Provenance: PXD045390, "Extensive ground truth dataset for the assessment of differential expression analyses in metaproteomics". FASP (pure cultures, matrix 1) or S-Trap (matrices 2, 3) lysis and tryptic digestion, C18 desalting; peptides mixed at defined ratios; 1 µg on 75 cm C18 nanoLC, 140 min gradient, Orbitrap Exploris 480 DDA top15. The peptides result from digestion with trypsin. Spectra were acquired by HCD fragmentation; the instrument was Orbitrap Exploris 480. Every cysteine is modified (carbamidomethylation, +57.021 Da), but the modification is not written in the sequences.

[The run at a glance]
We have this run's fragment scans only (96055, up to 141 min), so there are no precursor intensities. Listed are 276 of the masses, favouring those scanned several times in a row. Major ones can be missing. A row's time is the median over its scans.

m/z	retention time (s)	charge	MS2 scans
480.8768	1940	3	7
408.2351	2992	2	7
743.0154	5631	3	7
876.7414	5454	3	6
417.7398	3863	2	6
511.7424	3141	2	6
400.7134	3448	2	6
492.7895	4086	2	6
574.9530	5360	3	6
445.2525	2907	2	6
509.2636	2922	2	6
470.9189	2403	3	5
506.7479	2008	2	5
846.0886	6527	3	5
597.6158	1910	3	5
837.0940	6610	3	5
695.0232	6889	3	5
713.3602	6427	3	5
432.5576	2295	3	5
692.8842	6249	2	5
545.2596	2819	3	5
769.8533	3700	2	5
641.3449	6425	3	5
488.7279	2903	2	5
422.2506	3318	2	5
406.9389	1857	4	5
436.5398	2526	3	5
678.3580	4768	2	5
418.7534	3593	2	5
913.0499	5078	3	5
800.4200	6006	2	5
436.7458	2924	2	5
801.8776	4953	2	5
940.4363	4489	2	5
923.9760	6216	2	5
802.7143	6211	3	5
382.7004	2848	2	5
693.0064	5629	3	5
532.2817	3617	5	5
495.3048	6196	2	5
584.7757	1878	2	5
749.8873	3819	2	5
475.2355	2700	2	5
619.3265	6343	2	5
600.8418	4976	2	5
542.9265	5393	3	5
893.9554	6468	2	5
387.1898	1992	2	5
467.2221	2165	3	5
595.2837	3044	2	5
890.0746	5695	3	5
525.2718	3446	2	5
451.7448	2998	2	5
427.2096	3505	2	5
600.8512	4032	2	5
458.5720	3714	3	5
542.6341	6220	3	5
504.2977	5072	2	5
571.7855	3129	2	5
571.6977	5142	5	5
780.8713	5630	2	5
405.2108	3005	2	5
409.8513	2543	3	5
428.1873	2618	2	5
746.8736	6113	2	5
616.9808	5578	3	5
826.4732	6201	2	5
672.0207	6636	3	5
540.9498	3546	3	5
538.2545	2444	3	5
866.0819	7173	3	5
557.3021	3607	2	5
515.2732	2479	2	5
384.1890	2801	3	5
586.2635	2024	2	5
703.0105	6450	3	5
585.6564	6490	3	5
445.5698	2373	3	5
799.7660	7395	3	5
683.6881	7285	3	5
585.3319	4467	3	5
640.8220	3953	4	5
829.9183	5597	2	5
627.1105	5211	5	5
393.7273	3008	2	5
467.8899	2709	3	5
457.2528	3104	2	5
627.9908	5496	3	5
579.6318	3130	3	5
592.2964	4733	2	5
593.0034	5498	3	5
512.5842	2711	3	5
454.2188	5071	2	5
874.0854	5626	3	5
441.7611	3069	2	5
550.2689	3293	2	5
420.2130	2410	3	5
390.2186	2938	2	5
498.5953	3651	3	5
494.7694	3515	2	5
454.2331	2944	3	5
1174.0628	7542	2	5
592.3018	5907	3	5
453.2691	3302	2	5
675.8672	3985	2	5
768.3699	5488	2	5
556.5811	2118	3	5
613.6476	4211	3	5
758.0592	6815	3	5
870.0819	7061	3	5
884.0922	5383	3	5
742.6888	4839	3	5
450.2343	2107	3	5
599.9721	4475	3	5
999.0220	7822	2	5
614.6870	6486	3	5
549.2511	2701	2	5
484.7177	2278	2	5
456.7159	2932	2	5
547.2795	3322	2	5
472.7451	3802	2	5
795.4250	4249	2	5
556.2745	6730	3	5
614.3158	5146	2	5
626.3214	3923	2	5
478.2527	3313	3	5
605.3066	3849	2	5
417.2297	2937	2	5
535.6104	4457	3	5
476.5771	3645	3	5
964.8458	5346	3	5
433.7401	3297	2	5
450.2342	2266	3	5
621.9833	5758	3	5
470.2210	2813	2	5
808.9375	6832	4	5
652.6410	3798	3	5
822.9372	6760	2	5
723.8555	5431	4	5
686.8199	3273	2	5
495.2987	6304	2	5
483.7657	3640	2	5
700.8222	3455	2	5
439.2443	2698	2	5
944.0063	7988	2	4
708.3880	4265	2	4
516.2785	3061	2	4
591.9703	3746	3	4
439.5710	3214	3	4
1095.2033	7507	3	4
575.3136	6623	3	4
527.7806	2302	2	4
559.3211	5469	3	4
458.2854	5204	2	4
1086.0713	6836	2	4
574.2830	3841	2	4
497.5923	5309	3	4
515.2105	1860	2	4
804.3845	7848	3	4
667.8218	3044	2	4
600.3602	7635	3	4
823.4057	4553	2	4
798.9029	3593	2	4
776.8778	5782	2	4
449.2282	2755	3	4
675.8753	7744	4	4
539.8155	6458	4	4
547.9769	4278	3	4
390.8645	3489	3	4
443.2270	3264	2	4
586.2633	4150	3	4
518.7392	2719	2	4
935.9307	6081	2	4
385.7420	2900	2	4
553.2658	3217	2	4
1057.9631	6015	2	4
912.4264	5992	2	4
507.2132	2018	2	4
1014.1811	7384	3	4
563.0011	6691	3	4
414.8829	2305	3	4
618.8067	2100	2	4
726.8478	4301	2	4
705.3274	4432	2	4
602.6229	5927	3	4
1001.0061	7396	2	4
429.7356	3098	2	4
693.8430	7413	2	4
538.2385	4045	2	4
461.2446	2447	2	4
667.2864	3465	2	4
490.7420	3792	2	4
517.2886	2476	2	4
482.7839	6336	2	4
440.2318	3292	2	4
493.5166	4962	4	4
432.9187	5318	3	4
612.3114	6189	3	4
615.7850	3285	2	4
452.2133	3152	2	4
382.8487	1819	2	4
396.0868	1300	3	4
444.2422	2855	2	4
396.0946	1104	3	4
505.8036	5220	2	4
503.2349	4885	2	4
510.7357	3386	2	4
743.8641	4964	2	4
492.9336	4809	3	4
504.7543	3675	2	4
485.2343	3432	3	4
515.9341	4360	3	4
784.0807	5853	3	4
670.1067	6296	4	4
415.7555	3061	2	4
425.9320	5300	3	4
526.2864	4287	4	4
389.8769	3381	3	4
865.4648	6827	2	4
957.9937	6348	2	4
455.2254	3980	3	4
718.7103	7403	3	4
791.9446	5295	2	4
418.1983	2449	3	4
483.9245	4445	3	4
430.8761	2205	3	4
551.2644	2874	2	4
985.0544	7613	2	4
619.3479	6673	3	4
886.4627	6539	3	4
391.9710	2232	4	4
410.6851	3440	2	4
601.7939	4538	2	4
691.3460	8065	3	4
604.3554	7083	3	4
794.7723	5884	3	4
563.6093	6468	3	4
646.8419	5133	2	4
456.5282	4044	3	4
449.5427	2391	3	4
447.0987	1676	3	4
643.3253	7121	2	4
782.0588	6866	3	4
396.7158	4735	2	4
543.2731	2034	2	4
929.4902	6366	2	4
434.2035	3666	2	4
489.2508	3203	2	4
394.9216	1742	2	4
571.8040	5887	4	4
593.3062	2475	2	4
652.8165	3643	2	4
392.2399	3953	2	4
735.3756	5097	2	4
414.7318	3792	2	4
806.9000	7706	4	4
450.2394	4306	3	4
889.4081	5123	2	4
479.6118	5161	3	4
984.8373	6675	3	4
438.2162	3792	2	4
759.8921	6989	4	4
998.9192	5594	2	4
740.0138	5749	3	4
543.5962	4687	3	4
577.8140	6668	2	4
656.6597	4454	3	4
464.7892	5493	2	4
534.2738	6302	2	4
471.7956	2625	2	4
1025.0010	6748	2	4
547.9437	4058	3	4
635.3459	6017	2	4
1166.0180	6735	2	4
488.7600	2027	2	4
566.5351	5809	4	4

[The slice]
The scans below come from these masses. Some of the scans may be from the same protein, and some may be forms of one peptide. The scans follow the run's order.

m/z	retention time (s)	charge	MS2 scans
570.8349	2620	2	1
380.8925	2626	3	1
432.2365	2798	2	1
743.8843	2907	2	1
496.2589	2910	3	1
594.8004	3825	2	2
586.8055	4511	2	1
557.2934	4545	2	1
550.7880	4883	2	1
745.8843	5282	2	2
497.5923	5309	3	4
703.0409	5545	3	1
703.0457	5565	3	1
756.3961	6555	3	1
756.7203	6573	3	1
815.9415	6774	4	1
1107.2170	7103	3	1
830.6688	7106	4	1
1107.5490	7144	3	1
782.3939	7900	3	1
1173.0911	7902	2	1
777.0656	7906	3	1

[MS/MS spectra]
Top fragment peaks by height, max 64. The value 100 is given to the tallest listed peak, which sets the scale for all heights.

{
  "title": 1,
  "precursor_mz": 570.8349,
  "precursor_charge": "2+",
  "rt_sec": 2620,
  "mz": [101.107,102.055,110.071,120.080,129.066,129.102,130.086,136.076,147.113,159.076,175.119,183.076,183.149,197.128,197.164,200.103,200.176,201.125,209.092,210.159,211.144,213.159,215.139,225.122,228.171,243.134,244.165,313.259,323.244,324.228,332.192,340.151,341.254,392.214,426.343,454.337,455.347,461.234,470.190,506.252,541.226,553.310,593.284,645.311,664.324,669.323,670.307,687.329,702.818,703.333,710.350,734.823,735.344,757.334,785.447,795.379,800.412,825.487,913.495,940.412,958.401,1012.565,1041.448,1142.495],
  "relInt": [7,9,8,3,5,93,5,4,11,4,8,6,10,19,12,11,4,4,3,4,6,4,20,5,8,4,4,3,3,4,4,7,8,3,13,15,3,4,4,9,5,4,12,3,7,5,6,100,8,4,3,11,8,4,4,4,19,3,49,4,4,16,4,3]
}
Peak labels:
m/z 147.113: y1 +K
m/z 332.192: y3 +NA
m/z 461.234: y4 +E
m/z 687.329: y6 +PE
m/z 800.412: y7 +I
m/z 913.495: y8 +L
m/z 1012.565: y9 +V
m/z 228.171: b2 +KV
m/z 341.254: b3 +L
m/z 454.337: b4 +I
m/z 129.102: y1-H2O
m/z 130.086: y1-NH3
m/z 201.125: y2-NH3
m/z 669.323: y6-H2O
m/z 670.307: y6-NH3
m/z 210.159: b2-H2O
m/z 211.144: b2-NH3
m/z 323.244: b3-H2O
m/z 324.228: b3-NH3
m/z 101.107: a1
m/z 200.176: a2
m/z 313.259: a3
m/z 426.343: a4
m/z 213.159: VL internal
m/z 470.190: PEEN internal
m/z 541.226: PEENA internal
m/z 102.055: imm. E
Putative IDs:
- KVLIPEENAK [secure]
From: Lon protease (lon, Q1MIM5, Rhizobium johnstonii)

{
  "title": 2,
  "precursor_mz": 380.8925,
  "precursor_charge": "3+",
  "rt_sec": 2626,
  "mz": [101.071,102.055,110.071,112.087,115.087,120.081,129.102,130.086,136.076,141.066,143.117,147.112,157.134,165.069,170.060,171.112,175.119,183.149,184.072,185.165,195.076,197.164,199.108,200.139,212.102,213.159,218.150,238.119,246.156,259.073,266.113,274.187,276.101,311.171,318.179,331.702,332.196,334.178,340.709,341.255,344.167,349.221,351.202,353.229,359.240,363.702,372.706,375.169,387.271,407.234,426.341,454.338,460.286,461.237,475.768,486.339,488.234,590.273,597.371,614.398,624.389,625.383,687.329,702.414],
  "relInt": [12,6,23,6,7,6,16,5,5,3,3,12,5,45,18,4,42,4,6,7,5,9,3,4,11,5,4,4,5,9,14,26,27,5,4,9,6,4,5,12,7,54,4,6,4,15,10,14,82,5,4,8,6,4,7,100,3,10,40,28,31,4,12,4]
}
The same neutral mass as scan 1, in a different charge state and at about the same time. The peaks in common include scan 1's b3, b4, y1, y3, y4 and y6.
Peak labels:
m/z 147.112: y1 +K
m/z 218.150: y2 +A
m/z 332.196: y3 +N
m/z 461.237: y4 +E
m/z 590.273: y5 +E
m/z 687.329: y6 +P
m/z 344.167: y6++
m/z 341.255: b3 +KVL
m/z 454.338: b4 +I
m/z 129.102: y1-H2O
m/z 130.086: y1-NH3
m/z 200.139: y2-H2O
m/z 426.341: a4
m/z 102.055: imm. E
Putative IDs:
- KVLIPEENAK [probable]
From: Lon protease (lon, Q1MIM5, Rhizobium johnstonii)

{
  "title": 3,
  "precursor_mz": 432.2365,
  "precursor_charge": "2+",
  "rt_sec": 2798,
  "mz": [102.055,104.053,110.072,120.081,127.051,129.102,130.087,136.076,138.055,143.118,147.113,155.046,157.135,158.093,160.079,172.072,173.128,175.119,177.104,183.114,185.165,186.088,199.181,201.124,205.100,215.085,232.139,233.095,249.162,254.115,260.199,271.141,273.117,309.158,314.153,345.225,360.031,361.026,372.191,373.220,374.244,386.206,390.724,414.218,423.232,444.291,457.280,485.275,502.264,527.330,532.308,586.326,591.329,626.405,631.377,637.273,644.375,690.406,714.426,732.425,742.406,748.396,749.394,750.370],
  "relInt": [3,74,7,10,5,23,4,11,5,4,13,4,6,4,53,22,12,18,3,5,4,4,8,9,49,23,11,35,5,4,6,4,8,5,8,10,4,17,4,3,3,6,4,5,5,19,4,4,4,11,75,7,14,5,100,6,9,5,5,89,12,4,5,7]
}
Peak labels:
m/z 147.113: y1 +K
m/z 260.199: y2 +L
m/z 374.244: y3 +N
m/z 532.308: y5 +TG
m/z 631.377: y6 +V
m/z 732.425: y7 +T
m/z 233.095: b2 +MT
m/z 129.102: y1-H2O
m/z 130.087: y1-NH3
m/z 215.085: b2-H2O
m/z 314.153: b3-H2O
m/z 205.100: a2
m/z 423.232: p-H2O++
m/z 172.072: GN internal
m/z 173.128: TV-CO internal
m/z 183.114: TV-H2O internal
m/z 201.124: TV internal
m/z 273.117: TGN internal
m/z 372.191: VTGN internal
m/z 386.206: TGNL internal
m/z 104.053: imm. M
Putative IDs:
- MTVTGNLK [secure]
From: Lon protease (lon, Q1MIM5, Rhizobium johnstonii)

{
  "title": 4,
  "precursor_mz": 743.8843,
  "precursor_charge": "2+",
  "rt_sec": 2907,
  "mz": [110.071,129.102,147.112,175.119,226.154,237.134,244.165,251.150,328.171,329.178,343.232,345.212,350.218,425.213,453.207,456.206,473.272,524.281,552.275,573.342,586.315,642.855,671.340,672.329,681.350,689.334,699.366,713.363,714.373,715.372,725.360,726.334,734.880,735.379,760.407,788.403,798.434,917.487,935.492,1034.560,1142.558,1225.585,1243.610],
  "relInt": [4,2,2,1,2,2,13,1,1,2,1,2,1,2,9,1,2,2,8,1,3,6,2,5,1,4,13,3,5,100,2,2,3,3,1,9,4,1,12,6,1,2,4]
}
Peak labels:
m/z 147.112: y1 +K
m/z 244.165: y2 +P
m/z 345.212: y3 +T
m/z 473.272: y5 +GA
m/z 699.366: y7 +PE
m/z 798.434: y8 +V
m/z 935.492: y9 +H
m/z 1034.560: y10 +V
m/z 586.315: y11++ +H
m/z 642.855: y12++ +I
m/z 453.207: b4
m/z 552.275: b5 +V
m/z 689.334: b6 +H
m/z 788.403: b7 +V
m/z 1142.558: b11
m/z 1243.610: b12 +T
m/z 129.102: y1-H2O
m/z 226.154: y2-H2O
m/z 681.350: y7-H2O
m/z 917.487: y9-H2O
m/z 1225.585: b12-H2O
m/z 425.213: a4
m/z 524.281: a5
m/z 760.407: a7
m/z 734.880: p-H2O++
m/z 237.134: HV internal
m/z 251.150: IH internal
m/z 350.218: IHV internal
m/z 456.206: PEGAT internal
m/z 110.071: imm. H
m/z 735.379: p-H2O++ iso1
Putative IDs:
- SDIHVHVPEGATPK [secure]
From: Lon protease (lon, Q1MIM5, Rhizobium johnstonii)

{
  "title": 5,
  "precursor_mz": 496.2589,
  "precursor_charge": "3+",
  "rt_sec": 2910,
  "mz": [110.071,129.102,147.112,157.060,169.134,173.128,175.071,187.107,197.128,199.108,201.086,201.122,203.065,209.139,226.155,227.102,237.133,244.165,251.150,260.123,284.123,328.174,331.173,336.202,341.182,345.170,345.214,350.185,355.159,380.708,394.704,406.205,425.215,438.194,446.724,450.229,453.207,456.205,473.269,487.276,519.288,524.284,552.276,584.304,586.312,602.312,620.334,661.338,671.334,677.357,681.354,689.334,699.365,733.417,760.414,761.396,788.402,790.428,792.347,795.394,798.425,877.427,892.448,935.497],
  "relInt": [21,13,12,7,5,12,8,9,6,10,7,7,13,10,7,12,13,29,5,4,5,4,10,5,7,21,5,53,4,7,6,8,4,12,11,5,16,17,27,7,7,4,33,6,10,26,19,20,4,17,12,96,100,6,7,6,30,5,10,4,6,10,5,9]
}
Same neutral mass as scan 4, in a different charge state and at about the same time. The peaks in common include scan 4's y1, y2, y3, y5, y7, y8, y9 and y11++.
Peak labels:
m/z 147.112: y1 +K
m/z 244.165: y2 +P
m/z 345.214: y3 +T
m/z 473.269: y5 +GA
m/z 602.312: y6 +E
m/z 699.365: y7 +P
m/z 350.185: y7++
m/z 798.425: y8 +V
m/z 935.497: y9 +H
m/z 586.312: y11++ +HV
m/z 203.065: b2 +SD
m/z 453.207: b4 +IH
m/z 552.276: b5 +V
m/z 689.334: b6 +H
m/z 345.170: b6++
m/z 788.402: b7 +V
m/z 394.704: b7++
m/z 129.102: y1-H2O
m/z 226.155: y2-H2O
m/z 584.304: y6-H2O
m/z 681.354: y7-H2O
m/z 341.182: y7-H2O++
m/z 175.071: a2
m/z 425.215: a4
m/z 524.284: a5
m/z 661.338: a6
m/z 169.134: VP-CO internal
m/z 197.128: VP internal
m/z 199.108: TP internal
m/z 209.139: HV-CO internal
m/z 227.102: PE internal
m/z 237.133: HV internal
m/z 251.150: IH internal
m/z 284.123: PEG internal
m/z 336.202: VHV internal
m/z 355.159: PEGA internal
m/z 456.205: PEGAT internal
m/z 487.276: IHVH internal
m/z 110.071: imm. H
Putative IDs:
- SDIHVHVPEGATPK [secure]
From: Lon protease (lon, Q1MIM5, Rhizobium johnstonii)
Probably co-isolated: TGTLTIGSSR, 2+, precursor 496.77. Ions: b3 260.123, y4 406.205, y5 519.288, y6 620.334, y7 733.417

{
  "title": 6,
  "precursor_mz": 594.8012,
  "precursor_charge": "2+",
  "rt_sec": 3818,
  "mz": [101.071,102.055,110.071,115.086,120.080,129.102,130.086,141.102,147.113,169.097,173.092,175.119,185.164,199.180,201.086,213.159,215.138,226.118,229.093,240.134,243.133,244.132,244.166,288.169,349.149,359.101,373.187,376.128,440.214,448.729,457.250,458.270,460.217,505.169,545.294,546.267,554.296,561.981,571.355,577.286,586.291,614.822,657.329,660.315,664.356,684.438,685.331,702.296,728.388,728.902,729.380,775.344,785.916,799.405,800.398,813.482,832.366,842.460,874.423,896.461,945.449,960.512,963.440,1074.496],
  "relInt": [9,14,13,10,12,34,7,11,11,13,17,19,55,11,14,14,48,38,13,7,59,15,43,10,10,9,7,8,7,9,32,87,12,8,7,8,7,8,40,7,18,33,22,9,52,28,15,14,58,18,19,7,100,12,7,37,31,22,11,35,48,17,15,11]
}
Peak labels:
m/z 175.119: y1 +R
m/z 458.270: y4 +PVS
m/z 571.355: y5 +I
m/z 684.438: y6 +I
m/z 813.482: y7 +E
m/z 960.512: y8 +M(+15.99)
m/z 229.093: b2 +NN
m/z 376.128: b3 +M(+15.99)
m/z 505.169: b4 +E
m/z 359.101: b3-NH3
m/z 586.291: p-NH3++
m/z 102.055: imm. E
Putative IDs:
- NNM(+15.99)EIIPVSR [probable]
From: Lon protease (lon, Q1MIM5, Rhizobium johnstonii)
Probably co-isolated: IELGDDVSDPK, 2+, precursor 594.29. Ions: y1 147.113, b2 243.133, y2 244.166, y5 545.294, y6 660.315, y7 775.344, y8 832.366, y9 945.449, y10 1074.496

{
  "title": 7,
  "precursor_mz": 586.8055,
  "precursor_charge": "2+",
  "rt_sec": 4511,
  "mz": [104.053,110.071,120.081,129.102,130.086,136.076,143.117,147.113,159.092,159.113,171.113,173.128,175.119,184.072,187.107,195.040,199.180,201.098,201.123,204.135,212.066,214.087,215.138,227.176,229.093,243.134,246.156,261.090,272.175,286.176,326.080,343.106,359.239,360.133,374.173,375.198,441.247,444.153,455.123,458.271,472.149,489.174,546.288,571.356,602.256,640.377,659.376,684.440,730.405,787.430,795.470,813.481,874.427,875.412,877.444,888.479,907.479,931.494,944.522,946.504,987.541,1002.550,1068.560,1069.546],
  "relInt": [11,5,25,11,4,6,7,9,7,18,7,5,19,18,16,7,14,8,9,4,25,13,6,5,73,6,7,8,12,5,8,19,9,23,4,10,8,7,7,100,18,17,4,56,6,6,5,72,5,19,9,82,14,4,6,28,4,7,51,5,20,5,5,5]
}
Against scan 6, this peptide measures about 15.99 Da lighter. The peaks in common include scan 6's b2, y1, y4, y5, y6 and y7. Shifted by that mass: scan 6's b3 to 360.133, b4 to 489.174, y8 to 944.522.
Peak labels:
m/z 175.119: y1 +R
m/z 458.271: y4 +PVS
m/z 571.356: y5 +I
m/z 684.440: y6 +I
m/z 813.481: y7 +E
m/z 944.522: y8 +M
m/z 229.093: b2 +NN
m/z 360.133: b3 +M
m/z 489.174: b4 +E
m/z 602.256: b5 +I
m/z 441.247: y4-NH3
m/z 795.470: y7-H2O
m/z 212.066: b2-NH3
m/z 343.106: b3-NH3
m/z 472.149: b4-NH3
m/z 201.098: a2
m/z 199.180: II-CO internal
m/z 215.138: EI-CO internal
m/z 227.176: II internal
m/z 243.134: EI internal
m/z 261.090: ME internal
m/z 374.173: MEI internal
m/z 104.053: imm. M
Putative IDs:
- NNMEIIPVSR [secure]
From: Lon protease (lon, Q1MIM5, Rhizobium johnstonii)
Probably co-isolated: SVVTGALEIER, 2+, precursor 587.33. Ions: b2 187.107, b3 286.176, y4 546.288, y5 659.376, y6 730.405, y7 787.430, y8 888.479, y9 987.541

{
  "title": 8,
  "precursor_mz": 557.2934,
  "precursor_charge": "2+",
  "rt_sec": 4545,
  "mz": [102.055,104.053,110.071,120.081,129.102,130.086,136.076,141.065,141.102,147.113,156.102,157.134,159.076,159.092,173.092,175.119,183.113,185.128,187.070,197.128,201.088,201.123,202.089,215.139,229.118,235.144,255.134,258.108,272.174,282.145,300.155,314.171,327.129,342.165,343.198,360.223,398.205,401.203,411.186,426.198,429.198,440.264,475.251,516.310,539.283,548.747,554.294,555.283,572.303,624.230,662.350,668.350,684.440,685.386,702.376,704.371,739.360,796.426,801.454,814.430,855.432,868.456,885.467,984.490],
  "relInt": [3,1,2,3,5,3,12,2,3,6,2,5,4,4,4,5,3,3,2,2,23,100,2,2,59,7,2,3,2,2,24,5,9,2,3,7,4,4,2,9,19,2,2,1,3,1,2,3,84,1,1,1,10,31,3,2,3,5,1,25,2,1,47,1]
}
Peak labels:
m/z 147.113: y1 +K
m/z 360.223: y3 +NV
m/z 475.251: y4 +D
m/z 572.303: y5 +P
m/z 685.386: y6 +I
m/z 343.198: y6++
m/z 814.430: y7 +E
m/z 885.467: y8 +A
m/z 229.118: b2 +DL
m/z 300.155: b3 +A
m/z 429.198: b4 +E
m/z 129.102: y1-H2O
m/z 130.086: y1-NH3
m/z 554.294: y5-H2O
m/z 796.426: y7-H2O
m/z 282.145: b3-H2O
m/z 411.186: b4-H2O
m/z 201.123: a2
m/z 401.203: a4
m/z 157.134: LA-CO internal
m/z 173.092: AE-CO internal
m/z 185.128: LA internal
m/z 201.088: AE internal
m/z 314.171: LAE internal
m/z 327.129: PDN internal
m/z 426.198: PDNV internal
m/z 102.055: imm. E
m/z 202.089: AE internal iso1
Putative IDs:
- DLAEIPDNVK [secure]
From: Lon protease (lon, Q1MIM5, Rhizobium johnstonii)

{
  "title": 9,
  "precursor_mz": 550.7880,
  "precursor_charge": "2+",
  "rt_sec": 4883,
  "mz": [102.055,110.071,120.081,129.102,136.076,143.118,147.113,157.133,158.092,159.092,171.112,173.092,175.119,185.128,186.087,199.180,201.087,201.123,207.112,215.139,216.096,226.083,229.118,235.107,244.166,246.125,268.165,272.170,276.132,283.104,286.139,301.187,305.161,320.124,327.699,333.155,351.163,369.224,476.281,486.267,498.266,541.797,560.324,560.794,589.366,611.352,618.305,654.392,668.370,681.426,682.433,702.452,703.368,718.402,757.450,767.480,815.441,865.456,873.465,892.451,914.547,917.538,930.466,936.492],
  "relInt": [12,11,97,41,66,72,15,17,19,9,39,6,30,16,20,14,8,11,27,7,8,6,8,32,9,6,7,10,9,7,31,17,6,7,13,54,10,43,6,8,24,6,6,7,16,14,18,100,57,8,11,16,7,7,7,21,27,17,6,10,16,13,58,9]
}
Peak labels:
m/z 175.119: y1 +R
m/z 272.170: y2 +P
m/z 369.224: y3 +P
m/z 498.266: y4 +E
m/z 611.352: y5 +I
m/z 668.370: y6 +G
m/z 815.441: y7 +F
m/z 930.466: y8 +D
m/z 171.112: b2 +AV
m/z 286.139: b3 +D
m/z 158.092: y1-NH3
m/z 143.118: a2
m/z 320.124: DFG internal
m/z 102.055: imm. E
m/z 120.081: imm. F
Putative IDs:
- AVDFGIEPPR [secure]
From: Lon protease (lon, Q1MIM5, Rhizobium johnstonii)

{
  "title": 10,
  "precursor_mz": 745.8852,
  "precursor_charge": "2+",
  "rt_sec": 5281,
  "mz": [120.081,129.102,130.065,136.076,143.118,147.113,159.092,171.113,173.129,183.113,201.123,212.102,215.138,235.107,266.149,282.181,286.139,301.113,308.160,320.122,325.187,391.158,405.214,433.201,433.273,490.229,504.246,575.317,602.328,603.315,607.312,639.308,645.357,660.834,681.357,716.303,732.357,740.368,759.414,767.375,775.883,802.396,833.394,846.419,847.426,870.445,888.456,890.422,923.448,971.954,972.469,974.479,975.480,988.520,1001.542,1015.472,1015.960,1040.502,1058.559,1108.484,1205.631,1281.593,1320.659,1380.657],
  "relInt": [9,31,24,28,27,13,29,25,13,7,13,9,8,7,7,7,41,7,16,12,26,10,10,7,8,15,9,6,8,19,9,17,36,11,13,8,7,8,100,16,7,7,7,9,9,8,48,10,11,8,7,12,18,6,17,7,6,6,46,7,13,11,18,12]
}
Relative to scan 9, the neutral mass is about 390.19 Da heavier. The peaks in common include that scan's b2 and b3. Moved by the same mass: scan 9's y3 to 759.414 (y6 here), y4 to 888.456 (y7 here), y5 to 1001.542 (y8 here), y6 to 1058.559 (y9 here), y7 to 1205.631 (y10 here).
Peak labels:
m/z 147.113: y1 +K
m/z 759.414: y6
m/z 888.456: y7 +E
m/z 1001.542: y8 +I
m/z 1058.559: y9 +G
m/z 1205.631: y10 +F
m/z 1320.659: y11 +D
m/z 660.834: y11++
m/z 171.113: b2 +AV
m/z 286.139: b3 +D
m/z 490.229: b5 +FG
m/z 603.315: b6 +I
m/z 732.357: b7 +E
m/z 129.102: y1-H2O
m/z 870.445: y7-H2O
m/z 143.118: a2
m/z 575.317: a6
m/z 320.122: DFG internal
m/z 120.081: imm. F
Putative IDs:
- AVDFGIEPPRFDK [secure]
From: Lon protease (lon, Q1MIM5, Rhizobium johnstonii)
Probably co-isolated: NPIPPTM(+15.99)WSYNDAVVDDKYDPDASKK, 4+, precursor 746.35. Ions: b2 212.102, b3 325.187, y6 645.357, b7 767.375, y8 923.448, y11 1281.593, y12 1380.657

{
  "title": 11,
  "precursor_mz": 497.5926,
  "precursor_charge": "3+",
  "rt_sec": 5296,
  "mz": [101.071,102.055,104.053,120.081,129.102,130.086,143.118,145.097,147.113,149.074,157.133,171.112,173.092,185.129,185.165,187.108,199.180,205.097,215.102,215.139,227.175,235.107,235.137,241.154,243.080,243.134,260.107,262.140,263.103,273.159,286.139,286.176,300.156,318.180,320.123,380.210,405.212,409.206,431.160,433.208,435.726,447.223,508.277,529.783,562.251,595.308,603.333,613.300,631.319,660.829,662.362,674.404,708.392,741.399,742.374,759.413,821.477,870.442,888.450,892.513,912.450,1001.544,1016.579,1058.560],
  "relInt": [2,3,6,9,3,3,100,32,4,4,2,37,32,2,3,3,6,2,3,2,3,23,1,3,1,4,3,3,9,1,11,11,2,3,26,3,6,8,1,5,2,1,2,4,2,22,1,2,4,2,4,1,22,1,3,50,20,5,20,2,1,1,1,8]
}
Same neutral mass as scan 10, in a different charge state and at about the same time. Recurring here: scan 10's b2, b3, y1, y6, y7, y8, y9 and y11++.
Peak labels:
m/z 147.113: y1 +K
m/z 262.140: y2 +D
m/z 409.206: y3 +F
m/z 662.362: y5 +PR
m/z 759.413: y6 +P
m/z 380.210: y6++
m/z 888.450: y7 +E
m/z 1001.544: y8 +I
m/z 1058.560: y9 +G
m/z 529.783: y9++
m/z 660.829: y11++ +DF
m/z 171.112: b2 +AV
m/z 286.139: b3 +D
m/z 433.208: b4 +F
m/z 129.102: y1-H2O
m/z 130.086: y1-NH3
m/z 741.399: y6-H2O
m/z 870.442: y7-H2O
m/z 435.726: y7-H2O++
m/z 143.118: a2
m/z 405.212: a4
m/z 187.108: VD-CO internal
m/z 205.097: FG internal
m/z 215.102: VD internal
m/z 215.139: IE-CO internal
m/z 235.107: DF-CO internal
m/z 243.134: IE internal
m/z 263.103: DF internal
m/z 300.156: GIE internal
m/z 318.180: FGI internal
m/z 320.123: DFG internal
m/z 447.223: FGIE internal
m/z 102.055: imm. E
m/z 120.081: imm. F
Putative IDs:
- AVDFGIEPPRFDK [secure]
From: Lon protease (lon, Q1MIM5, Rhizobium johnstonii)
Probably co-isolated: TALISVFDK, 2+, precursor 497.28. Ions: b2 173.092, b3 286.176, y4 508.277, y5 595.308, y6 708.392, y7 821.477, y8 892.513

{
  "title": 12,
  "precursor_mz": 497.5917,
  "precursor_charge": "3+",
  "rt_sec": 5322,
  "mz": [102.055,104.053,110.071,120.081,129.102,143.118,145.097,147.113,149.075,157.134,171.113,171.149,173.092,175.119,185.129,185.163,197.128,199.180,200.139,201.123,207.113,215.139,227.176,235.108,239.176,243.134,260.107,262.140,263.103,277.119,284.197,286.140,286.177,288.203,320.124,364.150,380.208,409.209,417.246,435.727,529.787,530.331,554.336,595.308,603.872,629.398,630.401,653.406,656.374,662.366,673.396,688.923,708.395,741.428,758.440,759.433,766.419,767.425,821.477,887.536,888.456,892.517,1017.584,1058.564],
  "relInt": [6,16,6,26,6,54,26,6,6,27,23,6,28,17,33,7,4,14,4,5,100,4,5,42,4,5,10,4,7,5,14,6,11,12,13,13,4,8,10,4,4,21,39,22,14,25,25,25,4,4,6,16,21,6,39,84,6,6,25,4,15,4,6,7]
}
The same neutral mass as scan 10, at another charge. The peaks in common include that scan's b2, b3, y1, y7 and y9.
Peak labels:
m/z 147.113: y1 +K
m/z 262.140: y2 +D
m/z 409.209: y3 +F
m/z 662.366: y5 +PR
m/z 380.208: y6++ +P
m/z 888.456: y7 +E
m/z 1058.564: y9 +GI
m/z 529.787: y9++
m/z 171.113: b2 +AV
m/z 286.140: b3 +D
m/z 129.102: y1-H2O
m/z 435.727: y7-H2O++
m/z 143.118: a2
m/z 102.055: imm. E
m/z 120.081: imm. F
Putative IDs:
- AVDFGIEPPRFDK [secure]
From: Lon protease (lon, Q1MIM5, Rhizobium johnstonii)
Probably co-isolated: TALISVFDK, 2+, precursor 497.28. Ions: b2 173.092, b3 286.177, y5 595.308, y6 708.395, y7 821.477, y8 892.517

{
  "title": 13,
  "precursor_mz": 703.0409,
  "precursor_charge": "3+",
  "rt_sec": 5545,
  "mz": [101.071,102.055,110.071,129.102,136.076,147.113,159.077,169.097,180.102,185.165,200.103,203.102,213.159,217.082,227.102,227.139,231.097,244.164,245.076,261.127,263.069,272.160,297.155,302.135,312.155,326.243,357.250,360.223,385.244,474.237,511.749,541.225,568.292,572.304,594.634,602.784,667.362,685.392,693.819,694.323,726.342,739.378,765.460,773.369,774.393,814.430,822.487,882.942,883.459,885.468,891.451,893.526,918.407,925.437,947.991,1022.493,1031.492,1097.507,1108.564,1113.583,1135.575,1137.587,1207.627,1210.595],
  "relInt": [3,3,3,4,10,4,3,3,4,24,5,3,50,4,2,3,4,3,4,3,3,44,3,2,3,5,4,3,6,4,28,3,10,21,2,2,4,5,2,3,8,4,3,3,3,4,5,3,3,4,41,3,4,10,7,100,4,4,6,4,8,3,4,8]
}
Against scan 8, the neutral mass is about 993.53 Da heavier. Recurring here: that scan's y1, y3, y5, y6, y7 and y8.
Peak labels:
m/z 147.113: y1 +K
m/z 360.223: y3 +NV
m/z 572.304: y5 +PD
m/z 685.392: y6 +I
m/z 814.430: y7 +E
m/z 885.468: y8 +A
m/z 1113.583: y10 +DL
m/z 891.451: y16++
m/z 594.634: y16+++
m/z 947.991: y17++ +I
m/z 213.159: b2 +VL
m/z 326.243: b3 +I
m/z 129.102: y1-H2O
m/z 882.942: y16-NH3++
m/z 185.165: a2
m/z 541.225: PEENA internal
m/z 102.055: imm. E
Putative IDs:
- VLIPEENAKDLAEIPDNVK [probable]
From: Lon protease (lon, Q1MIM5, Rhizobium johnstonii)
Probably co-isolated: TGILPGEGAFYGPK, 2+, precursor 703.87. Ions: b2 159.077, y2 244.164, b3 272.160, b4 385.244, y7 739.378, y9 925.437, y10 1022.493, y11 1135.575

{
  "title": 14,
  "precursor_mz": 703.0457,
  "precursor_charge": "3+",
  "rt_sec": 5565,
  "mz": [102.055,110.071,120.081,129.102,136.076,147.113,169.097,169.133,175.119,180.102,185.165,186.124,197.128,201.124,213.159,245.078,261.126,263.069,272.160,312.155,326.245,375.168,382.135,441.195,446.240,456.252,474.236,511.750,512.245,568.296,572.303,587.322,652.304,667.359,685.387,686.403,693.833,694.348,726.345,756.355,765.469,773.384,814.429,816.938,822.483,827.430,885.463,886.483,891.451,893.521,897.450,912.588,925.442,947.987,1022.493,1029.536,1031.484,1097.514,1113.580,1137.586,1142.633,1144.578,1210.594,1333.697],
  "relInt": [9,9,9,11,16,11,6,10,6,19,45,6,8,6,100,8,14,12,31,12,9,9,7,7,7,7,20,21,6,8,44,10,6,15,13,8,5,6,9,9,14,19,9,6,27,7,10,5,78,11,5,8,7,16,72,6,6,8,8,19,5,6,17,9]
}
The same precursor as scan 13 and at about the same time. Shared peaks include scan 13's y1, y5, y6, y7, y8, y10, y16++ and y17++.
Peak labels:
m/z 147.113: y1 +K
m/z 572.303: y5
m/z 685.387: y6 +I
m/z 814.429: y7 +E
m/z 885.463: y8 +A
m/z 1113.580: y10 +DL
m/z 891.451: y16++
m/z 947.987: y17++ +I
m/z 213.159: b2 +VL
m/z 326.245: b3 +I
m/z 816.938: b15++
m/z 129.102: y1-H2O
m/z 185.165: a2
m/z 102.055: imm. E
Putative IDs:
- VLIPEENAKDLAEIPDNVK [secure]
From: Lon protease (lon, Q1MIM5, Rhizobium johnstonii)
Probably co-isolated: IM(+15.99)NVIGEPVDEAGPLVTAHK, 3+, precursor 702.70. Ions: b2 261.126, b3 375.168, y4 456.252, b4 474.236, b5 587.322, b7 773.384, y8 822.483, y9 893.521, y11 1137.586

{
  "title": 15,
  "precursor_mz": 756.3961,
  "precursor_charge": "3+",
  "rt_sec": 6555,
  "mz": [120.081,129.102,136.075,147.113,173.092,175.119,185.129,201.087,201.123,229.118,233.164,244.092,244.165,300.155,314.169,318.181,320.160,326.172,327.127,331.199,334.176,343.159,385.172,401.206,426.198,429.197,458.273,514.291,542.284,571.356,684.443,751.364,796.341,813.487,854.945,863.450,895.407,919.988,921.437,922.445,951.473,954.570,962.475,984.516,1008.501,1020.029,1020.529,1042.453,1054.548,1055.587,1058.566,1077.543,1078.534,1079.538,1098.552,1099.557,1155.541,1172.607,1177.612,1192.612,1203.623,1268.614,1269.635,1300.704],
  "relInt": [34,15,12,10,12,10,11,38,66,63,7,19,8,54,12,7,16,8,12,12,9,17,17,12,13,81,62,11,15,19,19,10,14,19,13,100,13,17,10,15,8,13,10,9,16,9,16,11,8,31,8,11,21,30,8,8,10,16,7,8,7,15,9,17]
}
Against scan 7, this peptide measures about 1094.57 Da heavier. Recurring here: scan 7's y1, y4, y5, y6 and y7.
Peak labels:
m/z 175.119: y1 +R
m/z 458.273: y4 +PVS
m/z 571.356: y5 +I
m/z 684.443: y6 +I
m/z 813.487: y7 +E
m/z 1058.566: y9 +NM
m/z 1172.607: y10 +N
m/z 1300.704: y11 +K
m/z 863.450: y15++
m/z 919.988: y16++ +I
m/z 984.516: y17++ +E
m/z 1020.029: y18++ +A
m/z 229.118: b2 +DL
m/z 300.155: b3 +A
m/z 429.197: b4 +E
m/z 542.284: b5 +I
m/z 854.945: y15-NH3++
m/z 1077.543: b10-H2O
m/z 1078.534: b10-NH3
m/z 201.123: a2
m/z 173.092: AE-CO internal
m/z 185.129: LA internal
m/z 201.087: AE internal
m/z 314.169: LAE internal
m/z 326.172: IPD internal
m/z 327.127: PDN internal
m/z 426.198: PDNV internal
m/z 1020.529: y18++ iso1
Putative IDs:
- DLAEIPDNVKNNMEIIPVSR [secure]
From: Lon protease (lon, Q1MIM5, Rhizobium johnstonii)

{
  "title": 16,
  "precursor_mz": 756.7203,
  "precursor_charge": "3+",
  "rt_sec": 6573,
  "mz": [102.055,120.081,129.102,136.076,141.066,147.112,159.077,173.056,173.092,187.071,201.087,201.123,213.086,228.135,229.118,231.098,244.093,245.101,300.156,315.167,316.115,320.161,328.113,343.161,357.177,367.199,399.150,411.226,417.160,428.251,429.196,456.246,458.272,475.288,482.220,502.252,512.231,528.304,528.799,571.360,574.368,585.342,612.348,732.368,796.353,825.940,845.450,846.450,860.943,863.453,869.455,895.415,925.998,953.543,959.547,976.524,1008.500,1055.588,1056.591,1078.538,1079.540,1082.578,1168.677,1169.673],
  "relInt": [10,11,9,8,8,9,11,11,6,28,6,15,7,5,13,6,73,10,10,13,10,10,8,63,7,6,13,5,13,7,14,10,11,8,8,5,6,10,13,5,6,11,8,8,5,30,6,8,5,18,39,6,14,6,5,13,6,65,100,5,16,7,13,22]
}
Peak labels:
m/z 458.272: y4
m/z 571.360: y5 +I
m/z 863.453: y15++
m/z 229.118: b2 +DL
m/z 300.156: b3 +A
m/z 429.196: b4 +E
m/z 1078.538: b10-NH3
m/z 201.123: a2
m/z 102.055: imm. E
m/z 1079.540: b10-NH3 iso1
Putative IDs:
- DLAEIPDNVKNNMEIIPVSR isolated at M+1 [outside chance]
- DLAEIPDNVKN(+0.98)NMEIIPVSR [outside chance]
- DLAEIPDNVKNN(+0.98)MEIIPVSR [outside chance]
- DLAEIPDN(+0.98)VKNNMEIIPVSR [outside chance]
A deamidated peptide is hard to tell from a heavier isotope of the unmodified one.
From: Lon protease (lon, Q1MIM5, Rhizobium johnstonii), if the peptide is right

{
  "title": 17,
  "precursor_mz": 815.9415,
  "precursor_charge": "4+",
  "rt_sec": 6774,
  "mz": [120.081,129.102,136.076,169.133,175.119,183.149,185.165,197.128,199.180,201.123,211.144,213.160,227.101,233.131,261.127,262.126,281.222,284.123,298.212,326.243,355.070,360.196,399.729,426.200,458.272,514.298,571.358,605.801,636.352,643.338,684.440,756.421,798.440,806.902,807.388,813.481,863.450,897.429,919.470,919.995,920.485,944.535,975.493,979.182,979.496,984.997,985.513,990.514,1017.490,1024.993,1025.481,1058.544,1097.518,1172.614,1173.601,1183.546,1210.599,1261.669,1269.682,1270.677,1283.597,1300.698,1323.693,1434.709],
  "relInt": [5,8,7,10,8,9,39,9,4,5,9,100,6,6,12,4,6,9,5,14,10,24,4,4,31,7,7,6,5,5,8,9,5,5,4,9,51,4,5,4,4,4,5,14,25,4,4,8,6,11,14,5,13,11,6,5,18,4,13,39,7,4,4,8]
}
Relative to scan 15, this peptide measures about 993.57 Da heavier. Recurring here: scan 15's y4, y5, y6, y7, y10, y11, y15++ and y16++.
Peak labels:
m/z 175.119: y1 +R
m/z 458.272: y4 +PVS
m/z 571.358: y5 +I
m/z 684.440: y6 +I
m/z 813.481: y7 +E
m/z 1172.614: y10 +NNM
m/z 1300.698: y11 +K
m/z 863.450: y15++
m/z 919.995: y16++ +I
m/z 213.160: b2 +VL
m/z 326.243: b3 +I
m/z 185.165: a2
m/z 169.133: PV-CO internal
m/z 183.149: IP-CO internal
m/z 197.128: PV internal
m/z 211.144: IP internal
m/z 227.101: PE internal
m/z 426.200: PDNV internal
Putative IDs:
- VLIPEENAKDLAEIPDNVKNNMEIIPVSR [probable]
From: Lon protease (lon, Q1MIM5, Rhizobium johnstonii)

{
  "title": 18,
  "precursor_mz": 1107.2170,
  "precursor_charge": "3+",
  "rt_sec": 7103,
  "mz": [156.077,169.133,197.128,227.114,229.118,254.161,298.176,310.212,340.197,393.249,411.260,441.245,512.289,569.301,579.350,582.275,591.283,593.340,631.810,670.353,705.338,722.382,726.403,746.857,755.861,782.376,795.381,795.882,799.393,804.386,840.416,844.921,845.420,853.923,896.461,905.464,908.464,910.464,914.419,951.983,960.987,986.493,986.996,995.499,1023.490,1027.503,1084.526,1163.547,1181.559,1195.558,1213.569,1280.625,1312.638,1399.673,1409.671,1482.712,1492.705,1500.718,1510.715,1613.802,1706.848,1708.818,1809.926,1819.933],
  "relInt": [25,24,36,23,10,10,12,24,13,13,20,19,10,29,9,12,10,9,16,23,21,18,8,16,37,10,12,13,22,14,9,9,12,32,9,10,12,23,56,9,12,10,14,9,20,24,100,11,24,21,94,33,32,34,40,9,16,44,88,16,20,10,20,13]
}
Peak labels:
m/z 156.077: y1 +H
m/z 227.114: y2 +A
m/z 340.197: y3 +I
m/z 441.245: y4 +T
m/z 569.301: y6 +GA
m/z 670.353: y7 +T
m/z 799.393: y8 +E
m/z 914.419: y9 +D
m/z 1027.503: y10 +L
m/z 1084.526: y11 +G
m/z 1213.569: y12 +E
m/z 1312.638: y13 +V
m/z 1399.673: y14 +S
m/z 1500.718: y15 +T
m/z 1613.802: y16 +I
m/z 1809.926: y18 +PV
m/z 905.464: y18++
m/z 254.161: b2 +RP
m/z 593.340: b5 +EPI
m/z 722.382: b6 +E
m/z 908.464: b7 +W
m/z 1023.490: b8 +D
m/z 1181.559: b10 +GT
m/z 591.283: b10++
m/z 1280.625: b11 +V
m/z 1409.671: b12 +E
m/z 705.338: b12++
m/z 1510.715: b13 +T
m/z 755.861: b13++
m/z 804.386: b14++ +P
m/z 1706.848: b15 +V
m/z 853.923: b15++
m/z 1819.933: b16 +I
m/z 910.464: b16++
m/z 960.987: b17++ +T
m/z 1195.558: y12-H2O
m/z 1482.712: y15-H2O
m/z 896.461: y18-H2O++
m/z 1163.547: b10-H2O
m/z 582.275: b10-H2O++
m/z 631.810: b11-H2O++
m/z 1492.705: b13-H2O
m/z 746.857: b13-H2O++
m/z 795.381: b14-H2O++
m/z 795.882: b14-NH3++
m/z 844.921: b15-H2O++
m/z 951.983: b17-H2O++
m/z 995.499: b18-H2O++
m/z 169.133: PV-CO internal
m/z 197.128: PV internal
m/z 229.118: VE internal
m/z 298.176: TPV internal
m/z 310.212: PVI internal
m/z 411.260: TPVI internal
m/z 845.420: b15-H2O++ iso1
Putative IDs:
- RPEPIEWDGTVETPVITSVEGLDETGATIAH [secure]
From: Lon protease (lon, Q1MIM5, Rhizobium johnstonii)

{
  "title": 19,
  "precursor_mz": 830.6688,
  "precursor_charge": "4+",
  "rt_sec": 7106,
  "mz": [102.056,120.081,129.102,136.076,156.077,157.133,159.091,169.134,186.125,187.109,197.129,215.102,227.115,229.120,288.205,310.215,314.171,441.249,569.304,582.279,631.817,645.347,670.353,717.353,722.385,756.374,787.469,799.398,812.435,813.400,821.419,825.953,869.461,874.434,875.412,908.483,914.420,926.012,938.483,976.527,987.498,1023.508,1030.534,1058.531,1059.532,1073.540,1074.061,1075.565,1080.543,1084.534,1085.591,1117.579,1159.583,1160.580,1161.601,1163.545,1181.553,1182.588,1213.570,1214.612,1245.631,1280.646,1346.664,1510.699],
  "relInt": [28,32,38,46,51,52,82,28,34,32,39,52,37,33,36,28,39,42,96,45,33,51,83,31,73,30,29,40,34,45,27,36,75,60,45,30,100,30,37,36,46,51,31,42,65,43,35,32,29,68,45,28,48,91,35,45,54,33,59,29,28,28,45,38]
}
Same neutral mass as scan 18, at another charge and at about the same time. The peaks in common include scan 18's y2, y4, y6, y7, y8, y9, y11 and y12.
Peak labels:
m/z 156.077: y1 +H
m/z 227.115: y2 +A
m/z 441.249: y4 +TI
m/z 569.304: y6 +GA
m/z 670.353: y7 +T
m/z 799.398: y8 +E
m/z 914.420: y9 +D
m/z 1084.534: y11 +GL
m/z 1213.570: y12 +E
m/z 722.385: b6
m/z 1023.508: b8 +WD
m/z 1181.553: b10 +GT
m/z 1280.646: b11 +V
m/z 1510.699: b13 +ET
m/z 1163.545: b10-H2O
m/z 582.279: b10-H2O++
m/z 631.817: b11-H2O++
m/z 310.215: PVI internal
m/z 102.056: imm. E
m/z 159.091: imm. W
Putative IDs:
- RPEPIEWDGTVETPVITSVEGLDETGATIAH [probable]
From: Lon protease (lon, Q1MIM5, Rhizobium johnstonii)

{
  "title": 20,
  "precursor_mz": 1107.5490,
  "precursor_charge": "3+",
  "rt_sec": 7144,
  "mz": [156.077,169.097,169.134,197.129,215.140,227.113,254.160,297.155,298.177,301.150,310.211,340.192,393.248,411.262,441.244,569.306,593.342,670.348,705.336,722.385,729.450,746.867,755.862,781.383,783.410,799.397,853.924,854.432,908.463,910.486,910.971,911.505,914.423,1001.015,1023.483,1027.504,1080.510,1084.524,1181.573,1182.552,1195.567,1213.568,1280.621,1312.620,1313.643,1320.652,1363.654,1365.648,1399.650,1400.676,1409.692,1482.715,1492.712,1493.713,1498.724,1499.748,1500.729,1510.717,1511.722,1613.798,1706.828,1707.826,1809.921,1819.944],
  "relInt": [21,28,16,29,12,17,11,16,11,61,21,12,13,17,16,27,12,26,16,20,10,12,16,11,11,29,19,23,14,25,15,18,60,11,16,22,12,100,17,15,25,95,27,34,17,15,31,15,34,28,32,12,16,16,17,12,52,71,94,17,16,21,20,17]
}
Peak labels:
m/z 156.077: y1 +H
m/z 227.113: y2 +A
m/z 340.192: y3 +I
m/z 441.244: y4 +T
m/z 569.306: y6 +GA
m/z 670.348: y7 +T
m/z 799.397: y8 +E
m/z 914.423: y9 +D
m/z 1027.504: y10 +L
m/z 1084.524: y11 +G
m/z 1213.568: y12 +E
m/z 1312.620: y13 +V
m/z 1399.650: y14 +S
m/z 1500.729: y15 +T
m/z 1613.798: y16 +I
m/z 1809.921: y18 +PV
m/z 254.160: b2 +RP
m/z 593.342: b5 +EPI
m/z 722.385: b6 +E
m/z 908.463: b7 +W
m/z 1023.483: b8 +D
m/z 1080.510: b9 +G
m/z 1181.573: b10 +T
m/z 1280.621: b11 +V
m/z 1409.692: b12 +E
m/z 705.336: b12++
m/z 1510.717: b13 +T
m/z 755.862: b13++
m/z 1706.828: b15 +PV
m/z 853.924: b15++
m/z 1819.944: b16 +I
m/z 781.383: y8-H2O
m/z 1195.567: y12-H2O
m/z 1482.715: y15-H2O
m/z 1492.712: b13-H2O
m/z 1493.713: b13-NH3
m/z 746.867: b13-H2O++
m/z 169.134: PV-CO internal
m/z 197.129: PV internal
m/z 215.140: IT internal
m/z 298.177: TPV internal
m/z 310.211: PVI internal
m/z 411.262: TPVI internal
m/z 854.432: b15++ iso1
m/z 1511.722: b13 iso1
m/z 1707.826: b15 iso1
Putative IDs:
- RPEPIEWDGTVETPVITSVEGLDETGATIAH isolated at M+1 [secure]
From: Lon protease (lon, Q1MIM5, Rhizobium johnstonii)

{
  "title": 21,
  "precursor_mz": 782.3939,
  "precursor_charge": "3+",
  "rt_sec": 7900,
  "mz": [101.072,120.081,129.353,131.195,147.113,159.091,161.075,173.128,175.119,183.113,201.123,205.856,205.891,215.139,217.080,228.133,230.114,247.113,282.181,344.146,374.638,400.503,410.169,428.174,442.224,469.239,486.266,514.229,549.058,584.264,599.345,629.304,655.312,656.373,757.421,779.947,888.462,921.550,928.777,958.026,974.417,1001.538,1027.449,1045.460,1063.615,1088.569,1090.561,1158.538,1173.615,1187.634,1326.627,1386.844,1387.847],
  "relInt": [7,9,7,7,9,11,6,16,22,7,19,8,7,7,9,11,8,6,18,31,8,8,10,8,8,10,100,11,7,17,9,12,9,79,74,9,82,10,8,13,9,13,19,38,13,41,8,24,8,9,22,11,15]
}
Peak labels:
m/z 175.119: y1 +R
m/z 486.266: y4 +PVD
m/z 599.345: y5 +I
m/z 656.373: y6 +G
m/z 757.421: y7 +T
m/z 888.462: y8 +M
m/z 1001.538: y9 +I
m/z 1088.569: y10 +S
m/z 1187.634: y11 +V
m/z 428.174: b5
m/z 584.264: b7 +GV
m/z 655.312: b8 +A
m/z 974.417: b11 +M(+15.99)AT
m/z 1045.460: b12 +A
m/z 1158.538: b13 +I
m/z 469.239: y4-NH3
m/z 410.169: b5-H2O
m/z 1027.449: b12-H2O
m/z 1326.627: b15-H2O
m/z 173.128: SI-CO internal
m/z 183.113: SI-H2O internal
m/z 201.123: SI internal
m/z 228.133: AGV internal
Putative IDs:
- DGPSAGVAM(+15.99)ATAIVSIMTGIPVDR [probable]
From: Lon protease (lon, Q1MIM5, Rhizobium johnstonii)
Probably co-isolated: DDLLSEVWPLLAAGTVAPVIHK, 3+, precursor 782.10. Ions: y1 147.113, b3 344.146, y9 921.550, y11 1063.615, y14 1386.844

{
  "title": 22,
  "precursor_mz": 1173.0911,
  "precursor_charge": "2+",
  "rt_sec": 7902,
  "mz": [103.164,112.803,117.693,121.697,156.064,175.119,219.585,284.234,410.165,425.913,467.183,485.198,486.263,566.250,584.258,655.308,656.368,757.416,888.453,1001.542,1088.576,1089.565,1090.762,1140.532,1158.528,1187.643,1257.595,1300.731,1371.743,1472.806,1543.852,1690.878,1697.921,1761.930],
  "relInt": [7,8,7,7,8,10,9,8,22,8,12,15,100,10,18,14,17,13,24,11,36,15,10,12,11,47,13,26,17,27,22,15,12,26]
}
Same neutral mass as scan 21, at another charge and at about the same time. Recurring here: that scan's y1, y4, y6, y7, y8, y9, y10 and y11.
Peak labels:
m/z 175.119: y1 +R
m/z 486.263: y4 +PVD
m/z 656.368: y6 +GI
m/z 757.416: y7 +T
m/z 888.453: y8 +M
m/z 1001.542: y9 +I
m/z 1088.576: y10 +S
m/z 1187.643: y11 +V
m/z 1300.731: y12 +I
m/z 1371.743: y13 +A
m/z 1472.806: y14 +T
m/z 1543.852: y15 +A
m/z 1690.878: y16 +M(+15.99)
m/z 1761.930: y17 +A
m/z 485.198: b6
m/z 584.258: b7 +V
m/z 655.308: b8 +A
m/z 1158.528: b13
m/z 1257.595: b14 +V
m/z 1697.921: y17-CH4SO
m/z 410.165: b5-H2O
m/z 467.183: b6-H2O
m/z 566.250: b7-H2O
m/z 1140.532: b13-H2O
Putative IDs:
- DGPSAGVAM(+15.99)ATAIVSIMTGIPVDR [secure]
From: Lon protease (lon, Q1MIM5, Rhizobium johnstonii)

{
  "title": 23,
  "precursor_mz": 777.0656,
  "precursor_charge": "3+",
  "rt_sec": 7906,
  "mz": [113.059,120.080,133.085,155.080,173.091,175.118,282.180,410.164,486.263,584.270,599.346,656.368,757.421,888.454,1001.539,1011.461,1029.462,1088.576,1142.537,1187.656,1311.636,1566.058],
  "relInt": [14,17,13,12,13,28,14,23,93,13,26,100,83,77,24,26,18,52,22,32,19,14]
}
Compared with scan 21, this peptide measures about 15.98 Da lighter. The peaks in common include scan 21's y4, y5, y6, y7, y8, y9, y10 and y11. Moved by the same mass: that scan's b12 to 1029.462, b13 to 1142.537.
Peak labels:
m/z 175.118: y1 +R
m/z 486.263: y4 +PVD
m/z 599.346: y5 +I
m/z 656.368: y6 +G
m/z 757.421: y7 +T
m/z 888.454: y8 +M
m/z 1001.539: y9 +I
m/z 1088.576: y10 +S
m/z 1187.656: y11 +V
m/z 584.270: b7
m/z 1029.462: b12
m/z 1142.537: b13 +I
m/z 410.164: b5-H2O
m/z 1011.461: b12-H2O
m/z 155.080: GP internal
m/z 173.091: AT internal
Putative IDs:
- DGPSAGVAMATAIVSIMTGIPVDR [probable]
From: Lon protease (lon, Q1MIM5, Rhizobium johnstonii)

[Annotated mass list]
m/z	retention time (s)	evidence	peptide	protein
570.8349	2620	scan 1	KVLIPEENAK	lon
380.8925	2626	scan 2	KVLIPEENAK	lon
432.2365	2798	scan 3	MTVTGNLK	lon
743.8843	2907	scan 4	SDIHVHVPEGATPK	lon
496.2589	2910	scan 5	SDIHVHVPEGATPK	lon
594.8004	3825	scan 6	NNM(+15.99)EIIPVSR	lon
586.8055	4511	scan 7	NNMEIIPVSR	lon
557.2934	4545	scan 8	DLAEIPDNVK	lon
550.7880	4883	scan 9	AVDFGIEPPR	lon
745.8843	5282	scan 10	AVDFGIEPPRFDK	lon
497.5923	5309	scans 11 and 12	AVDFGIEPPRFDK	lon
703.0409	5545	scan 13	VLIPEENAKDLAEIPDNVK	lon
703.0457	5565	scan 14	VLIPEENAKDLAEIPDNVK	lon
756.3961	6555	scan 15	DLAEIPDNVKNNMEIIPVSR	lon
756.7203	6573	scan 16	DLAEIPDNVKNNMEIIPVSR isolated at M+1 (only a guess)	lon, if the peptide is right
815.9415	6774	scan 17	VLIPEENAKDLAEIPDNVKNNMEIIPVSR	lon
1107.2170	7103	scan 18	RPEPIEWDGTVETPVITSVEGLDETGATIAH	lon
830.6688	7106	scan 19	RPEPIEWDGTVETPVITSVEGLDETGATIAH	lon
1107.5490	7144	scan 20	RPEPIEWDGTVETPVITSVEGLDETGATIAH isolated at M+1	lon
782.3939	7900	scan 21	DGPSAGVAM(+15.99)ATAIVSIMTGIPVDR	lon
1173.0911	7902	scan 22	DGPSAGVAM(+15.99)ATAIVSIMTGIPVDR	lon
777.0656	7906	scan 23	DGPSAGVAMATAIVSIMTGIPVDR	lon

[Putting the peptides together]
- Scans 1, 2, 3, 4, 5, 6, 7, 8, 9, 10, 11, 12, 13, 14, 15, 17, 18, 19, 20, 21, 22 and 23: 12 peptides of Lon protease (lon, Q1MIM5, Rhizobium johnstonii). These scans cover residues 625-632, 650-700, 734-763 and 775-805 of its 805 residues. Scan 16 may belong here too.